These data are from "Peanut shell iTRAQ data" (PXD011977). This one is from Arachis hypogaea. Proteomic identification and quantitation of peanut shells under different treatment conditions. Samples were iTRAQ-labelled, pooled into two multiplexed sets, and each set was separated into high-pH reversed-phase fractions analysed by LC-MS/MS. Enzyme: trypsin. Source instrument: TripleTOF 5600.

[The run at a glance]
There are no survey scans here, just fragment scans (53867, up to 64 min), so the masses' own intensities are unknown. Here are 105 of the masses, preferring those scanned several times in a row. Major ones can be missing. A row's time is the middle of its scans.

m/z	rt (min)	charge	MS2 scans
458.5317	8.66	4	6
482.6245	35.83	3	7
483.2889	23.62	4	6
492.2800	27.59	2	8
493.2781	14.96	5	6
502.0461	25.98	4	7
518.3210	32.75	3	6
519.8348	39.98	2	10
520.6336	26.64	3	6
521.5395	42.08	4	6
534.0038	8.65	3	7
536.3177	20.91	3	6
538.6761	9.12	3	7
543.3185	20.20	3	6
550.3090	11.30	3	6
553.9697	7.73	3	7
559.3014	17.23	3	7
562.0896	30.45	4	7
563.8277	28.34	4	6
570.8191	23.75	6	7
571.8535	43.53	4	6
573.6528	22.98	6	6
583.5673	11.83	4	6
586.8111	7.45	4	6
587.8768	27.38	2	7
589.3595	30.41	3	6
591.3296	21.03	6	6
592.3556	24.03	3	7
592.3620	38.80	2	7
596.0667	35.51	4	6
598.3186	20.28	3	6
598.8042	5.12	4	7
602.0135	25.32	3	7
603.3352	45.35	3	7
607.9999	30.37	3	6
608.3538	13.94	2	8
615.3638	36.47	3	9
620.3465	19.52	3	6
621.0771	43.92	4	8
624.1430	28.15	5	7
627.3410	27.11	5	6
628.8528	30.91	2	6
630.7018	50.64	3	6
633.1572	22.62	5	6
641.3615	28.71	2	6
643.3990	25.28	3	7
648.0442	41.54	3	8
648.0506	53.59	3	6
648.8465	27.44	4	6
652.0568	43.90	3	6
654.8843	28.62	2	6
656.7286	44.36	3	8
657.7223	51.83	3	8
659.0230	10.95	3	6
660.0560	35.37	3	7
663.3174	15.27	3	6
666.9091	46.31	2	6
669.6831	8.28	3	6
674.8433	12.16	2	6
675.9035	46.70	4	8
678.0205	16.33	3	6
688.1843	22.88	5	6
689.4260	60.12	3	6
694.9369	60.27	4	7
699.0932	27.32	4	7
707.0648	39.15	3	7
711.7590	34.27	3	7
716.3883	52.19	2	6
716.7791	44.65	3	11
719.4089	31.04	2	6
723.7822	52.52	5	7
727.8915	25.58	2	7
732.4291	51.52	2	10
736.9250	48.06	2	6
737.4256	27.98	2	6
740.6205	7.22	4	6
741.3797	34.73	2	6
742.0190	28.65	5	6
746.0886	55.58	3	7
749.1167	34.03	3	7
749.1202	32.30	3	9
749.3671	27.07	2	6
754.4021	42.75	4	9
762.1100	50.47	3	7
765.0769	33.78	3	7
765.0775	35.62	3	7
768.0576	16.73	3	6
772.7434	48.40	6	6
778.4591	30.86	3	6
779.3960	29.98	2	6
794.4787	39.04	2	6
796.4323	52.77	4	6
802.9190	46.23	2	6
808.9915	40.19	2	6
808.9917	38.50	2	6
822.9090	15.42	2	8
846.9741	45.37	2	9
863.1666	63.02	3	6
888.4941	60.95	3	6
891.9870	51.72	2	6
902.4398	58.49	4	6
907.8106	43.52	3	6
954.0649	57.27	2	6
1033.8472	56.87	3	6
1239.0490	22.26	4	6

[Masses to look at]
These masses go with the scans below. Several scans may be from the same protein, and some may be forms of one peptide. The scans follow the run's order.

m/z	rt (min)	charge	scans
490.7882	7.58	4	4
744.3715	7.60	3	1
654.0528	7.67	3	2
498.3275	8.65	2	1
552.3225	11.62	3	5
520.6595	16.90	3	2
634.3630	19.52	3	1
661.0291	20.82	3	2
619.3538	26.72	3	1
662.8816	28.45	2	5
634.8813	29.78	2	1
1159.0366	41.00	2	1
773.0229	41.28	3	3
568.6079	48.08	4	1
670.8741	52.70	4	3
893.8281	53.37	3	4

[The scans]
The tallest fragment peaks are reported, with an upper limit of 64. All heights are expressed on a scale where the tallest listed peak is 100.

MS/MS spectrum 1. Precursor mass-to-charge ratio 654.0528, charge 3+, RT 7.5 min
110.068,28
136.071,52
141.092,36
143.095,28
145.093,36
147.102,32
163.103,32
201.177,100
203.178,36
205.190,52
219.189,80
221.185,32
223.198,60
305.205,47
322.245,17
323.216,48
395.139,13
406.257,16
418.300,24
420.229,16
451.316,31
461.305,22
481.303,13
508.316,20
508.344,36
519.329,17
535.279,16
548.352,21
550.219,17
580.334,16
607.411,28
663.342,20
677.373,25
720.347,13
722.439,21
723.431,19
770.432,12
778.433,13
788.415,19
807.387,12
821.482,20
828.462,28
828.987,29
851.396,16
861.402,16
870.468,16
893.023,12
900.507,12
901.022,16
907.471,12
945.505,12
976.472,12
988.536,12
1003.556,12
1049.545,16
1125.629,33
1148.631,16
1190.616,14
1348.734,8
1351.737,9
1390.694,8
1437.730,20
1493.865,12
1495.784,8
Peak assignments:
m/z 406.26: b_1+
m/z 451.32: y_1+
m/z 508.34: y_2+
m/z 607.41: y_3+
m/z 677.37: b_7++
m/z 722.44: y_4+
m/z 1125.63: b_5+
Sequence: (itraq8)-TGK(itraq8)DDIDVGK(itraq8)
Confidence: 0.90
From: Peptidase C14 caspase domain-containing protein (Ahy_B01g056446, A0A445AYU9)

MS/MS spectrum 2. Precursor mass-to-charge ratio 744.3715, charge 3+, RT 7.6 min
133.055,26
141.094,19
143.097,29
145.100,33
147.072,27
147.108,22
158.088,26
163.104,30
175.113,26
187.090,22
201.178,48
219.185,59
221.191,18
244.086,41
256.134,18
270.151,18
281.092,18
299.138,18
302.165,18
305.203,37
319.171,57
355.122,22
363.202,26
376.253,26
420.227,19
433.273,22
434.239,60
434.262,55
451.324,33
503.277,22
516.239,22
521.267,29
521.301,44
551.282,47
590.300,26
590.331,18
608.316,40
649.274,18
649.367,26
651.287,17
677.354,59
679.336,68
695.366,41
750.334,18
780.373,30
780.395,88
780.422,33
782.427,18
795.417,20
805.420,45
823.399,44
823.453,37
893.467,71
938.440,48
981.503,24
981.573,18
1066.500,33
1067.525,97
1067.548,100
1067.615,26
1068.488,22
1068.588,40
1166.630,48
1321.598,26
Peak assignments:
m/z 363.20: y_3+
m/z 434.26: b_1+
m/z 503.28: b_2-H2O+
m/z 551.28: y_5+
m/z 590.30: b_3-H2O+
m/z 608.32: b_3+
m/z 677.35: b_4-H2O+
m/z 679.34: y_6+
m/z 780.40: y_7+
m/z 795.42: a_5+
m/z 823.40: b_5+
m/z 893.47: y_8+
m/z 1067.53: y_10+
m/z 1321.60: b_10-NH3+
Sequence: (itraq8)-ESSSQNQVSSLTQSTSTR
Confidence: 0.99
From: D-isomer specific 2-hydroxyacid dehydrogenase NAD-binding domain-containing protein (Ahy_A04g018105, A0A445DCW1)

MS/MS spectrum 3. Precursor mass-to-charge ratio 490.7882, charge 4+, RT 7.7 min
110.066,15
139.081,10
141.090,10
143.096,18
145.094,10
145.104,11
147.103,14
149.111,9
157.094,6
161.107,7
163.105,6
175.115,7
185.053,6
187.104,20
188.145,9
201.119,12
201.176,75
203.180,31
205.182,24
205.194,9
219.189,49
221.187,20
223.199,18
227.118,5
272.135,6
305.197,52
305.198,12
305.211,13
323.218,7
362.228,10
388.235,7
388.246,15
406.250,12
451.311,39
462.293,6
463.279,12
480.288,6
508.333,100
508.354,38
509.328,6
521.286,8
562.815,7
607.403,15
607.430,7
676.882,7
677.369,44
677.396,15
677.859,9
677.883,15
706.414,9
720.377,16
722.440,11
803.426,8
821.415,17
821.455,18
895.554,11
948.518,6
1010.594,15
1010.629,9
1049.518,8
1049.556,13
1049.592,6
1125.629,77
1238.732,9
Same neutral mass as scan 1, in a different charge state and at about the same time. The peaks in common include scan 1's b_1+, b_5+, b_7++, y_1+, y_2+, y_3+ and y_4+.
Peak assignments:
m/z 305.21: intact tag
m/z 406.25: b_1+
m/z 451.31: y_1+
m/z 463.28: b_2+
m/z 508.33: y_2+
m/z 607.40: y_3+
m/z 677.37: b_7++
m/z 720.38: internal-GK(itraq8)DD
m/z 722.44: y_4+
m/z 1010.59: b_4+
m/z 1125.63: b_5+
m/z 1238.73: b_6+
Sequence: (itraq8)-TGK(itraq8)DDIDVGK(itraq8)
Confidence: 0.99
From: Peptidase C14 caspase domain-containing protein (Ahy_B01g056446, A0A445AYU9)

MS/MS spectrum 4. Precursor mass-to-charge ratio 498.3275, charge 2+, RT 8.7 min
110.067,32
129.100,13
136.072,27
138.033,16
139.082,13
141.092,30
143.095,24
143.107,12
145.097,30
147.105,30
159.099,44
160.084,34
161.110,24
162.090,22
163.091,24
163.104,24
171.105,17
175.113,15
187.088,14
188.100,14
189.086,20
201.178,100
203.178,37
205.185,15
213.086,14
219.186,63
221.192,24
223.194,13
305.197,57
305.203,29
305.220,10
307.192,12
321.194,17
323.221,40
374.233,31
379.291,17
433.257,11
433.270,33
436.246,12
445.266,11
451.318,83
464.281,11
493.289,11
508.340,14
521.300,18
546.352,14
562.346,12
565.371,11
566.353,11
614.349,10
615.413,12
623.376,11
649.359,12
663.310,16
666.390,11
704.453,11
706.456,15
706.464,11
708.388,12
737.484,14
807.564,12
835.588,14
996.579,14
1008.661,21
Peak assignments: none
Sequence: not identified

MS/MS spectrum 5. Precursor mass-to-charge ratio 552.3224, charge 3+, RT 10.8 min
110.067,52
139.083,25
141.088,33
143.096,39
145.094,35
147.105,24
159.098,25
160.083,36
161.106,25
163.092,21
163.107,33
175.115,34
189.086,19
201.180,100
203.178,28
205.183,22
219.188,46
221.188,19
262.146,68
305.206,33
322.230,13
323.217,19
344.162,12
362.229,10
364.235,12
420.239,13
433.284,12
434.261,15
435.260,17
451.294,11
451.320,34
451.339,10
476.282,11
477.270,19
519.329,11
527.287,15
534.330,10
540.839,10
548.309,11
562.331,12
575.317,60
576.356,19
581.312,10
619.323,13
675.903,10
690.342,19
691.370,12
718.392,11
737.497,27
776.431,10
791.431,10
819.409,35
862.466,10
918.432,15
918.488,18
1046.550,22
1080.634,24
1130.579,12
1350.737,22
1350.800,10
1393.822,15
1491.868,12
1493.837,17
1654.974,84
Peak assignments:
m/z 262.15: y_2+
m/z 540.84: b_4++
m/z 575.32: y_5+
m/z 576.36: b_5++
m/z 690.34: y_6+
m/z 1080.63: b_4+
m/z 1393.82: b_7+
m/z 1654.97: prec+
Sequence: (itraq8)-K(itraq8)VEDAIESR
Confidence: 0.90
From: Peptidase C14 caspase domain-containing protein (Ahy_B01g056446, A0A445AYU9)

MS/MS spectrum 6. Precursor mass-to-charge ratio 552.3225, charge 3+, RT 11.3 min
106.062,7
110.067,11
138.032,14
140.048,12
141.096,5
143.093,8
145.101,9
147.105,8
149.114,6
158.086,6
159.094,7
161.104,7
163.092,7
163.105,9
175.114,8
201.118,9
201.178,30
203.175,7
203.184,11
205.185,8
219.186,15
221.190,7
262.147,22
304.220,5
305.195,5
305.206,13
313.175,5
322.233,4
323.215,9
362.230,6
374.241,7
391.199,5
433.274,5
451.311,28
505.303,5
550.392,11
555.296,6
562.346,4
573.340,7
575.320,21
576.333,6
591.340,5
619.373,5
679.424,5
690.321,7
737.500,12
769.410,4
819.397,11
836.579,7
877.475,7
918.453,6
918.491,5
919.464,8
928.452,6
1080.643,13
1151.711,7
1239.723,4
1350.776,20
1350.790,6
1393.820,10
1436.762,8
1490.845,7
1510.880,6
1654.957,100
The same precursor as scan 5. Shared peaks include that scan's b_4+, b_7+, y_2+ and y_5+.
Peak assignments:
m/z 262.15: y_2+
m/z 391.20: y_3+
m/z 575.32: y_5+
m/z 737.50: b_1+
m/z 819.40: y_7+
m/z 836.58: b_2+
m/z 918.45: y_8+
m/z 1080.64: b_4+
m/z 1151.71: b_5+
m/z 1393.82: b_7+
m/z 1654.96: prec+
Sequence: (itraq8)-K(itraq8)VEDAIESR
Confidence: 0.98
From: Peptidase C14 caspase domain-containing protein (Ahy_B01g056446, A0A445AYU9)

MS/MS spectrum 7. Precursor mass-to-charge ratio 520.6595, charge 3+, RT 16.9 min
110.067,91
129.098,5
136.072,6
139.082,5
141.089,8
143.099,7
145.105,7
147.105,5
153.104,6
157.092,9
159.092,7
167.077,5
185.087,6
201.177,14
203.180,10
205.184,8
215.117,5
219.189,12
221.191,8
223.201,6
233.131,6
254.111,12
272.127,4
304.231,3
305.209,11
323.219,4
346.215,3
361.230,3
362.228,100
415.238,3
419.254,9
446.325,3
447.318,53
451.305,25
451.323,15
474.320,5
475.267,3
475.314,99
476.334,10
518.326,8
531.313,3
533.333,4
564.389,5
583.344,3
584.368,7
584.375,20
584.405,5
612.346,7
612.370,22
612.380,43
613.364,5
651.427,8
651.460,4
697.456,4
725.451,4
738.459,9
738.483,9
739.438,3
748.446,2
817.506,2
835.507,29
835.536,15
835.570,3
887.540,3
Peak assignments:
m/z 110.07: immonium H
m/z 305.21: intact tag
m/z 362.23: b_1+
m/z 447.32: a_2+
m/z 451.32: y_1+
m/z 475.31: b_2+
m/z 564.39: y_2+
m/z 584.38: a_3+
m/z 612.38: b_3+
m/z 651.43: y_3+
m/z 697.46: a_4+
m/z 725.45: b_4+
m/z 738.46: y_4+
m/z 817.51: y_5-H2O+
m/z 835.51: y_5+
Sequence: (itraq8)-GIHIPSSLK(itraq8)
Confidence: 0.90
From: Peptidase C14 caspase domain-containing protein (Ahy_B01g056446, A0A445AYU9)

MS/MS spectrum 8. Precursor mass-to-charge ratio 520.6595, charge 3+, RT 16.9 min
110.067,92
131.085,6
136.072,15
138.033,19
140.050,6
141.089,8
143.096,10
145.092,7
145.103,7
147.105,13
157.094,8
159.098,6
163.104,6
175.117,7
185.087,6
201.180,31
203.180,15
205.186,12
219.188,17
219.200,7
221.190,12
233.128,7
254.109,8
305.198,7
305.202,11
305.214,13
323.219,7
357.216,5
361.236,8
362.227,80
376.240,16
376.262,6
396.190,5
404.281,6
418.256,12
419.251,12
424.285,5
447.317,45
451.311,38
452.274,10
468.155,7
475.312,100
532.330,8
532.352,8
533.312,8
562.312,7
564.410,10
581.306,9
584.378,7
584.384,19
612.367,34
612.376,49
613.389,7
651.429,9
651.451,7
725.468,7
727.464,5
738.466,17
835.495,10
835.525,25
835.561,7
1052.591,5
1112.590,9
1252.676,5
The same precursor as scan 7 and at about the same time. Recurring here: that scan's b_2+, b_3+, b_4+, y_1+, y_3+, y_4+ and y_5+.
Peak assignments:
m/z 305.21: intact tag
m/z 418.26: y_5++
m/z 447.32: a_2+
m/z 451.31: y_1+
m/z 475.31: b_2+
m/z 564.41: y_2+
m/z 584.38: a_3+
m/z 612.38: b_3+
m/z 651.43: y_3+
m/z 725.47: b_4+
m/z 738.47: y_4+
m/z 835.53: y_5+
Sequence: (itraq8)-GIHIPSSLK(itraq8)
Confidence: 0.95
From: Peptidase C14 caspase domain-containing protein (Ahy_B01g056446, A0A445AYU9)

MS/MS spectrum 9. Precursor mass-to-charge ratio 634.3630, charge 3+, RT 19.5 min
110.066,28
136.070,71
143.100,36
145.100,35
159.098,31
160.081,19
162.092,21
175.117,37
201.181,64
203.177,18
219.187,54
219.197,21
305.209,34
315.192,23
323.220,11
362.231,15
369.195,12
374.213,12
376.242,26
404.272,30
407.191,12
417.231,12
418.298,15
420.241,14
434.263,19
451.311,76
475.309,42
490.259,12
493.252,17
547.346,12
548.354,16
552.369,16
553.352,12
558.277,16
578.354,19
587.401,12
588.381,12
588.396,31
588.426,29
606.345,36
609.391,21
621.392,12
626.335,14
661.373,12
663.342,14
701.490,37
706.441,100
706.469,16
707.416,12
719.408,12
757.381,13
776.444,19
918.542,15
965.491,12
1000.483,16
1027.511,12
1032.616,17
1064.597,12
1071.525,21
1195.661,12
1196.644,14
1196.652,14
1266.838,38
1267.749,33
Peak assignments:
m/z 451.31: y_1+
m/z 475.31: b_2+
m/z 552.37: y_2+
m/z 588.40: b_3+
m/z 609.39: y_3+
m/z 701.49: b_4+
m/z 706.44: y_4+
m/z 918.54: b_6+
m/z 1195.66: b_8+
Sequence: (itraq8)-AVLIGC(cam)NYPGTK(itraq8)
Confidence: 0.99
From: Peptidase C14 caspase domain-containing protein (Ahy_B01g056446, A0A445AYU9)

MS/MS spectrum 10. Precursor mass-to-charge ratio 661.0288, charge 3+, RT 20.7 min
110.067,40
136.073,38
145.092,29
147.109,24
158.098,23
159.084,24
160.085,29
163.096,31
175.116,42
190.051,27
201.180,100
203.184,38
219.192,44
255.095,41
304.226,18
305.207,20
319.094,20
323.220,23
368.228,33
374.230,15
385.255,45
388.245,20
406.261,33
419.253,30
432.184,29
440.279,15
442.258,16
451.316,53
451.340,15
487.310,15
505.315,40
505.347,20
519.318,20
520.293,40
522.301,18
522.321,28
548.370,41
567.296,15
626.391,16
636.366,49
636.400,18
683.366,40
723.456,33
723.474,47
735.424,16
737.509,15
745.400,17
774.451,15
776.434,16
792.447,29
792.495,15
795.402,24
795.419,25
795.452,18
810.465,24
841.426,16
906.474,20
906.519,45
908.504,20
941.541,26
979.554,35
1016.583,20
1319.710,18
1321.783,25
Peak assignments:
m/z 136.07: immonium Y
m/z 175.12: y_1+
m/z 368.23: y_3-NH3+
m/z 385.26: y_3+
m/z 520.29: b_2+
m/z 626.39: y_5+
m/z 683.37: b_3+
m/z 723.46: y_6+
m/z 795.40: y_14++
m/z 810.47: y_7+
m/z 841.43: b_5+
m/z 941.54: y_8+
Sequence: (itraq8)-SQYASAQMSPIQPLR
Confidence: 0.80
From: Mediator of RNA polymerase II transcription subunit 15a (DS421_19g639800, A0A6B9V3N6), if the peptide is right

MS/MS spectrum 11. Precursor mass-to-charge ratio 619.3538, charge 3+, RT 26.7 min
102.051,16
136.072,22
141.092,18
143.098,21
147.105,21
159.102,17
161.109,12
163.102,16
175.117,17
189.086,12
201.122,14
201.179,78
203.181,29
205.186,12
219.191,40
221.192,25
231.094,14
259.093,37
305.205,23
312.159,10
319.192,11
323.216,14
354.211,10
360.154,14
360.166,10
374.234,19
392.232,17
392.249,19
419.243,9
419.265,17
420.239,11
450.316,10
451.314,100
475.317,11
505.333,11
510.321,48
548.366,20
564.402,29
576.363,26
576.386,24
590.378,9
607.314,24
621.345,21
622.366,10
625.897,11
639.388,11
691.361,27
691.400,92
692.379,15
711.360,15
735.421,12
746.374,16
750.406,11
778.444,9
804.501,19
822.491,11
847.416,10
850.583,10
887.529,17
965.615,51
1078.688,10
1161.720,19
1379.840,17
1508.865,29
Peak assignments:
m/z 392.25: b_1+
m/z 451.31: y_1+
m/z 505.33: b_2+
m/z 548.37: a_3+
m/z 564.40: y_2+
m/z 576.36: b_3+
m/z 691.40: b_4+
m/z 822.49: y_4+
m/z 887.53: b_6-H2O+
Sequence: (itraq8)-SLADITEEEIK(itraq8)
Confidence: 0.99
From: Inositol-tetrakisphosphate 1-kinase (Ahy_A01g001989, A0A445EPW6)

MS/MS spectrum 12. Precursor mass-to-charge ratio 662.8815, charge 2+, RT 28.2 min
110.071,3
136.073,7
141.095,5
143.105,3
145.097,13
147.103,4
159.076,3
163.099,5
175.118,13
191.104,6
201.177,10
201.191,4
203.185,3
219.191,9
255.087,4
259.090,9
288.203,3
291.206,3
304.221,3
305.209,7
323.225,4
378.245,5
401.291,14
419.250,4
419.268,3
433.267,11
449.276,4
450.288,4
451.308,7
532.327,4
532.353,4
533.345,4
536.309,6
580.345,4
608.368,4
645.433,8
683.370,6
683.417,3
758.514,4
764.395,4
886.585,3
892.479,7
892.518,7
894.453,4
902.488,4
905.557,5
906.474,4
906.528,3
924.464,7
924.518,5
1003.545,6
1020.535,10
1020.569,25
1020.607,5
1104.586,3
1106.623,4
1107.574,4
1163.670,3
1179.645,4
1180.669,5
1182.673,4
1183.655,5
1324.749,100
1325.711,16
Peak assignments:
m/z 175.12: y_1+
m/z 288.20: y_2+
m/z 305.21: intact tag
m/z 401.29: y_3+
m/z 433.27: b_1+
m/z 580.35: b_2+
m/z 892.48: y_8+
m/z 906.47: b_6-H2O+
m/z 924.46: b_6+
m/z 1020.54: b_7-NH3+
m/z 1324.75: prec+
Sequence: (itraq8)-QFSAADLLR
Confidence: 0.99
From: Glutamyl-tRNA(Gln) amidotransferase subunit A, chloroplastic/mitochondrial (GATA, A0A445EUX0)

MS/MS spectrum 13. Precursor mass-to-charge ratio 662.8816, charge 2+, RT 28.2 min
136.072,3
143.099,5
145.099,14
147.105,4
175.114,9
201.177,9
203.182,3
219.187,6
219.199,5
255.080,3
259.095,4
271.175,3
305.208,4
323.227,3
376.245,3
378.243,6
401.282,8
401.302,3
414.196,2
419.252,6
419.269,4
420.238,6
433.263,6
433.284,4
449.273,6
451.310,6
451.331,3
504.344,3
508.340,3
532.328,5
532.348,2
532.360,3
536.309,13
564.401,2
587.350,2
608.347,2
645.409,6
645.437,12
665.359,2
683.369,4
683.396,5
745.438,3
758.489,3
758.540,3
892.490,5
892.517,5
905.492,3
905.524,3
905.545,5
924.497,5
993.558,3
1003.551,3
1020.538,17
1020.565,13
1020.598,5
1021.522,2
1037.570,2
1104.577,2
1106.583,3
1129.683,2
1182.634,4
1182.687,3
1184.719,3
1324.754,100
The same precursor as scan 12 and at about the same time. Shared peaks include that scan's b_1+, y_3+ and y_8+.
Peak assignments:
m/z 271.18: y_2-NH3+
m/z 401.28: y_3+
m/z 433.26: b_1+
m/z 587.35: y_5+
m/z 892.49: y_8+
m/z 1020.54: b_7-NH3+
m/z 1037.57: b_7+
m/z 1324.75: prec+
Sequence: (itraq8)-QFSAADLLR
Confidence: 0.90
From: Glutamyl-tRNA(Gln) amidotransferase subunit A, chloroplastic/mitochondrial (GATA, A0A445EUX0)

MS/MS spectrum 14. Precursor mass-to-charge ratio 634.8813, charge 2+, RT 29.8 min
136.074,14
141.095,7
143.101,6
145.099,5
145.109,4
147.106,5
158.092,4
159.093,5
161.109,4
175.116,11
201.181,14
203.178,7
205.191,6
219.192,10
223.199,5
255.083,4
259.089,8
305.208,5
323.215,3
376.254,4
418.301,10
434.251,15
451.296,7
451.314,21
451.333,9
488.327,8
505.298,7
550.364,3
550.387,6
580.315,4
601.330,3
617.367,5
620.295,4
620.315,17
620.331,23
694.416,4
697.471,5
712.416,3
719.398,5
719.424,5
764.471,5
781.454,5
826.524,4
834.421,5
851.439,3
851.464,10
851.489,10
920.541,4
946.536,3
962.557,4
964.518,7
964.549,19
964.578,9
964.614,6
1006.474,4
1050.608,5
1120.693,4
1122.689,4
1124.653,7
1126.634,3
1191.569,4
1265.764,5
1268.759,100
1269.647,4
Peak assignments:
m/z 158.09: y_1-NH3+
m/z 175.12: y_1+
m/z 418.30: b_1+
m/z 488.33: y_4+
m/z 617.37: y_5+
m/z 781.45: b_4+
m/z 834.42: y_7-NH3+
m/z 851.46: y_7+
m/z 1268.76: prec+
Sequence: (itraq8)-LSFETVIR
Confidence: 0.90
From: Bet v I/Major latex protein domain-containing protein (Ahy_B08g090258, A0A444XZU0)

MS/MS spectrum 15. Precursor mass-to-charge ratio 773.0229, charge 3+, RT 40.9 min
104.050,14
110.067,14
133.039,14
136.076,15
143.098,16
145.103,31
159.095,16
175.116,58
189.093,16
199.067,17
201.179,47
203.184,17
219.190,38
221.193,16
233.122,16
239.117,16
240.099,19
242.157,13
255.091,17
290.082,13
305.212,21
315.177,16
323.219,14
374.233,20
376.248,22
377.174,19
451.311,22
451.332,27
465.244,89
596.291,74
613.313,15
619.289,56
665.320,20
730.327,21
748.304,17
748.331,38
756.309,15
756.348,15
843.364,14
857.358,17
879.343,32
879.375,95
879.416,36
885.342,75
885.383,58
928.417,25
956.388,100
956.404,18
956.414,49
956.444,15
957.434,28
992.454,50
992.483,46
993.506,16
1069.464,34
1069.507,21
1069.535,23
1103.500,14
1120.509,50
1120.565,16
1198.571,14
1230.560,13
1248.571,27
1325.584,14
Peak assignments:
m/z 104.05: immonium M
m/z 175.12: y_1+
m/z 189.09: y_3++
m/z 290.08: internal-C(cam)E
m/z 305.21: intact tag
m/z 377.17: y_3+
m/z 465.24: b_1+
m/z 596.29: b_2+
m/z 619.29: y_5+
m/z 748.33: y_6+
m/z 756.31: b_3+
m/z 857.36: a_4+
m/z 879.38: y_7+
m/z 885.34: b_4+
m/z 956.39: b_5+
m/z 992.45: y_8+
m/z 1069.46: b_6+
m/z 1103.50: y_9-NH3+
m/z 1120.51: y_9+
m/z 1230.56: y_10-H2O+
m/z 1248.57: y_10+
m/z 1325.58: b_8+
Sequence: (itraq8)-C(cam)MC(cam)EALQQIMENQSDR
Confidence: 0.99
From: Conglutin-7 (Q6PSU2)

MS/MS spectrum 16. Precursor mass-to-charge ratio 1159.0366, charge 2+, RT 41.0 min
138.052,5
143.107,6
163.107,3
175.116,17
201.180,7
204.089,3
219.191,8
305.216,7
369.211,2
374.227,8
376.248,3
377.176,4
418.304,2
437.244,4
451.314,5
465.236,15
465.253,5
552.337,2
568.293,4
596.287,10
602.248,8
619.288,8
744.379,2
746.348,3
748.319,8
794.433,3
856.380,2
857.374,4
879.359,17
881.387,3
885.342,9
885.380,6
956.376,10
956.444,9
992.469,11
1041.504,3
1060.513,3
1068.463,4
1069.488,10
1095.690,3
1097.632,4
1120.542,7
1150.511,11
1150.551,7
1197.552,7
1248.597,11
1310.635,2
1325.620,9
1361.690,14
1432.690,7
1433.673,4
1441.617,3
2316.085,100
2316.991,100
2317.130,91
The same neutral mass as scan 15, in a different charge state and at about the same time. The peaks in common include that scan's b_4+, b_5+, b_6+, y_1+, y_3+, y_5+, y_6+ and y_7+.
Peak assignments:
m/z 175.12: y_1+
m/z 377.18: y_3+
m/z 437.24: a_1+
m/z 465.24: b_1+
m/z 568.29: a_2+
m/z 596.29: b_2+
m/z 602.25: y_5-NH3+
m/z 619.29: y_5+
m/z 748.32: y_6+
m/z 879.36: y_7+
m/z 885.34: b_4+
m/z 956.38: b_5+
m/z 1069.49: b_6+
m/z 1150.51: prec-NH3++
m/z 1197.55: b_7+
m/z 1325.62: b_8+
m/z 1432.69: y_12+
Sequence: (itraq8)-C(cam)MC(cam)EALQQIMENQSDR
Confidence: 0.99
From: Conglutin-7 (Q6PSU2)

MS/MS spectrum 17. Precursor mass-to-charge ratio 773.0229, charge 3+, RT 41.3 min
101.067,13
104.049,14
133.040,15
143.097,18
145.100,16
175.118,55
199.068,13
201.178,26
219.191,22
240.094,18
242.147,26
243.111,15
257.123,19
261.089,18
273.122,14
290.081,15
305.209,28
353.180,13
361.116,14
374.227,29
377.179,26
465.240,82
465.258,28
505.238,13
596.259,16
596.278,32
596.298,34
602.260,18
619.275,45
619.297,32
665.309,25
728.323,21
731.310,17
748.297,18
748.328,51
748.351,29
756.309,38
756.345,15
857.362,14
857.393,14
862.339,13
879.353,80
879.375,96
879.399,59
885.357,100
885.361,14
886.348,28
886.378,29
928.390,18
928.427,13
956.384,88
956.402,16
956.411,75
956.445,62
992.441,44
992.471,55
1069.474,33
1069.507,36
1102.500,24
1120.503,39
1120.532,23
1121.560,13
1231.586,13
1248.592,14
The same precursor as scan 15 and at about the same time. Shared peaks include scan 15's b_5+, b_6+, y_1+, y_3+, y_5+, y_6+, y_8+ and y_9+.
Peak assignments:
m/z 175.12: y_1+
m/z 273.12: y_2-NH3+
m/z 305.21: intact tag
m/z 361.12: internal-C(cam)EA
m/z 377.18: y_3+
m/z 465.24: b_1+
m/z 505.24: y_4+
m/z 596.28: b_2+
m/z 602.26: y_5-NH3+
m/z 619.28: y_5+
m/z 728.32: a_3+
m/z 748.33: y_6+
m/z 756.31: b_3+
m/z 857.36: a_4+
m/z 862.34: y_7-NH3+
m/z 879.35: y_7+
m/z 885.36: b_4+
m/z 928.39: a_5+
m/z 956.40: b_5+
m/z 992.44: y_8+
m/z 1069.47: b_6+
m/z 1102.50: y_9-H2O+
m/z 1120.50: y_9+
Sequence: (itraq8)-C(cam)MC(cam)EALQQIMENQSDR
Confidence: 0.99
From: Conglutin-7 (Q6PSU2)

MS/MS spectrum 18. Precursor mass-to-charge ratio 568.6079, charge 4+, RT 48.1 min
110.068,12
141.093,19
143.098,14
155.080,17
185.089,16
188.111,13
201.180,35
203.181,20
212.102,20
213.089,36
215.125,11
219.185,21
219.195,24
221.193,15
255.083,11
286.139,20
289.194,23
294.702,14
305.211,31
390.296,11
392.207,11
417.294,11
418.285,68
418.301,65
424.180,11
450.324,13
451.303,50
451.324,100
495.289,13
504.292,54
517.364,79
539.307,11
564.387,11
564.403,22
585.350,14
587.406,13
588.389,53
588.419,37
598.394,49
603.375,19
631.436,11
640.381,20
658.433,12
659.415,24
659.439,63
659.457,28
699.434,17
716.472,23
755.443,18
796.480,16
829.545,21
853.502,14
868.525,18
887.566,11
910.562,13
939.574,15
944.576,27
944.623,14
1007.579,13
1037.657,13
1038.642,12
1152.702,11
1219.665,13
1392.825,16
Peak assignments:
m/z 110.07: immonium H
m/z 390.30: a_1+
m/z 418.30: b_1+
m/z 451.32: y_1+
m/z 564.40: y_2+
m/z 603.38: b_3+
m/z 640.38: b_9++
m/z 699.43: b_4-NH3+
m/z 716.47: b_4+
m/z 829.55: b_5+
m/z 1037.66: b_7+
m/z 1392.83: b_10+
Sequence: (itraq8)-LANILHANQLTTLLK(itraq8)
Confidence: 0.99
From: Short-chain dehydrogenase TIC 32 (Ahy_A09g042502, A0A445BG39)

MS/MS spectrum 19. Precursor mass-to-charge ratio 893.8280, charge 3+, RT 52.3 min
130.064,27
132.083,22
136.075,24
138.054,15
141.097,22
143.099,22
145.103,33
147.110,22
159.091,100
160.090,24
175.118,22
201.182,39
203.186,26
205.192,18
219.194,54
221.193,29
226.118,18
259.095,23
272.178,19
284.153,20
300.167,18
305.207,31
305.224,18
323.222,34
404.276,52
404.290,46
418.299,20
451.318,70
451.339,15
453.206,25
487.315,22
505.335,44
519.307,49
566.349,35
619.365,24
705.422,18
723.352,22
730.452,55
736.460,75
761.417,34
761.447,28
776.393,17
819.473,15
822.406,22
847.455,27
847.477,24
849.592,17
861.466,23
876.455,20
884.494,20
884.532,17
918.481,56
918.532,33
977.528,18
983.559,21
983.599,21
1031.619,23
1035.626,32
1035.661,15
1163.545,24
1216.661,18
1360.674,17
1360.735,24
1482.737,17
Peak assignments:
m/z 159.09: immonium W
m/z 404.28: b_1+
m/z 451.32: y_1+
m/z 566.35: y_2+
m/z 736.46: y_4+
m/z 761.42: y_11++
m/z 1035.63: y_6+
m/z 1360.74: y_9-NH3+
Sequence: (itraq8)-VNAEGAALQGSGWVWLGLDK(itraq8)
Confidence: 0.90
From: Superoxide dismutase (Ahy_B10g104164, A0A444X4W6)

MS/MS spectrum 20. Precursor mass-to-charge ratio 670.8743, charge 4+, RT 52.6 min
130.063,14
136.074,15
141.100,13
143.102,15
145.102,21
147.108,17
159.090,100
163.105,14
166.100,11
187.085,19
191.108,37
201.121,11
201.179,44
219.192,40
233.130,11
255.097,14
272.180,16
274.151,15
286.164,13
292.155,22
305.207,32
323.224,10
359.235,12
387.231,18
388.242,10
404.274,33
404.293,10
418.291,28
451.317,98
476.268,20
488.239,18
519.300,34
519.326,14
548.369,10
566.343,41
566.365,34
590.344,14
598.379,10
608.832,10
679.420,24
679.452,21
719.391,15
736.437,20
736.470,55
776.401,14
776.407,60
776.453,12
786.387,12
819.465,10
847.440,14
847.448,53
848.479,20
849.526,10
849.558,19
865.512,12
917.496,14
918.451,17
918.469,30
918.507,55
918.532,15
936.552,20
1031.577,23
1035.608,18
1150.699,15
Relative to scan 19, the neutral mass is about 1.01 Da heavier. Recurring here: scan 19's b_1+, y_1+, y_2+ and y_6+.
Peak assignments:
m/z 159.09: immonium W
m/z 404.27: b_1+
m/z 451.32: y_1+
m/z 519.30: b_2+
m/z 566.34: y_2+
m/z 590.34: b_3+
m/z 679.42: y_3+
m/z 719.39: b_4+
m/z 736.44: y_4+
m/z 776.41: b_5+
m/z 847.45: b_6+
m/z 849.53: y_5+
m/z 917.50: y_14++
m/z 918.47: b_7+
m/z 1031.58: b_8+
m/z 1035.61: y_6+
Sequence: (itraq8)-VN(deam)AEGAALQGSGWVWLGLDK(itraq8)
Confidence: 0.98
From: Superoxide dismutase (Ahy_B10g104164, A0A444X4W6)

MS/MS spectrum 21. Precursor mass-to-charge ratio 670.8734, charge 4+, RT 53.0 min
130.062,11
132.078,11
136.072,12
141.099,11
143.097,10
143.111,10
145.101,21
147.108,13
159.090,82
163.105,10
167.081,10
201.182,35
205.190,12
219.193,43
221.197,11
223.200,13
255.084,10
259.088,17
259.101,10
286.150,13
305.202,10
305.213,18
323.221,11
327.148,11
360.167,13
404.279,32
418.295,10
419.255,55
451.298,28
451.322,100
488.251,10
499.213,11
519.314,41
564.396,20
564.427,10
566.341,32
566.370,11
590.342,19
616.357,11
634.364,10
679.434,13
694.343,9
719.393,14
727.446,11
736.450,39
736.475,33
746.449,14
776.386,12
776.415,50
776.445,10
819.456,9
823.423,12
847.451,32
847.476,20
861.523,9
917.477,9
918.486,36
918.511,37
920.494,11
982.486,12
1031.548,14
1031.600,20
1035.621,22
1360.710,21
The same precursor as scan 20 and at about the same time. Shared peaks include scan 20's b_5+, b_6+, b_7+, y_1+, y_2+, y_3+, y_4+ and y_6+.
Peak assignments:
m/z 159.09: immonium W
m/z 305.21: intact tag
m/z 404.28: b_1+
m/z 451.32: y_1+
m/z 519.31: b_2+
m/z 566.34: y_2+
m/z 590.34: b_3+
m/z 679.43: y_3+
m/z 719.39: b_4+
m/z 736.45: y_4+
m/z 776.42: b_5+
m/z 819.46: a_6+
m/z 847.45: b_6+
m/z 918.49: b_7+
m/z 1035.62: y_6+
m/z 1360.71: b_12+
Sequence: (itraq8)-VN(deam)AEGAALQGSGWVWLGLDK(itraq8)
Confidence: 0.99
From: Superoxide dismutase (Ahy_B10g104164, A0A444X4W6)

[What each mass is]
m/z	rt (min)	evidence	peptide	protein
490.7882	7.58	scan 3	(itraq8)-TGK(itraq8)DDIDVGK(itraq8)	Peptidase C14 caspase domain-containing protein (A0A445AYU9)
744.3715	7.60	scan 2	(itraq8)-ESSSQNQVSSLTQSTSTR	D-isomer specific 2-hydroxyacid dehydrogenase NAD-binding domain-containing protein (A0A445DCW1)
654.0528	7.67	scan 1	(itraq8)-TGK(itraq8)DDIDVGK(itraq8)	Peptidase C14 caspase domain-containing protein (A0A445AYU9)
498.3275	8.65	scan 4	unassigned	-
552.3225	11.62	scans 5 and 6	(itraq8)-K(itraq8)VEDAIESR	Peptidase C14 caspase domain-containing protein (A0A445AYU9)
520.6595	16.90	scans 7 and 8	(itraq8)-GIHIPSSLK(itraq8)	Peptidase C14 caspase domain-containing protein (A0A445AYU9)
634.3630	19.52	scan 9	(itraq8)-AVLIGC(cam)NYPGTK(itraq8)	Peptidase C14 caspase domain-containing protein (A0A445AYU9)
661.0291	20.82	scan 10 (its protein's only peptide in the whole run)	(itraq8)-SQYASAQMSPIQPLR (uncertain)	Mediator of RNA polymerase II transcription subunit 15a (A0A6B9V3N6), if the peptide is right (rests on one peptide)
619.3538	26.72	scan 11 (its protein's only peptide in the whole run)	(itraq8)-SLADITEEEIK(itraq8)	Inositol-tetrakisphosphate 1-kinase (A0A445EPW6) (rests on one peptide)
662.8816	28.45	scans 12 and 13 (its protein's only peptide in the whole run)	(itraq8)-QFSAADLLR	GATA (rests on one peptide)
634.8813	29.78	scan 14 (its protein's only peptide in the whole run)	(itraq8)-LSFETVIR	Bet v I/Major latex protein domain-containing protein (A0A444XZU0) (rests on one peptide)
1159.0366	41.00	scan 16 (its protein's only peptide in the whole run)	(itraq8)-C(cam)MC(cam)EALQQIMENQSDR	Conglutin-7 (Q6PSU2) (rests on one peptide)
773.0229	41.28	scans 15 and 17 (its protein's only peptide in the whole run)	(itraq8)-C(cam)MC(cam)EALQQIMENQSDR	Conglutin-7 (Q6PSU2) (rests on one peptide)
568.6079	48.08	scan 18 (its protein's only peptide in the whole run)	(itraq8)-LANILHANQLTTLLK(itraq8)	Short-chain dehydrogenase TIC 32 (A0A445BG39) (rests on one peptide)
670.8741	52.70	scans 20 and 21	(itraq8)-VN(deam)AEGAALQGSGWVWLGLDK(itraq8)	Superoxide dismutase (A0A444X4W6)
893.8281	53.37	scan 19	(itraq8)-VNAEGAALQGSGWVWLGLDK(itraq8)	Superoxide dismutase (A0A444X4W6)

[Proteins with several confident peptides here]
- Scans 1, 3, 5, 6, 7, 8 and 9: 4 peptides of Peptidase C14 caspase domain-containing protein (Ahy_B01g056446, A0A445AYU9). These scans cover residues 5-16, 180-197 and 241-250 of its 421 residues.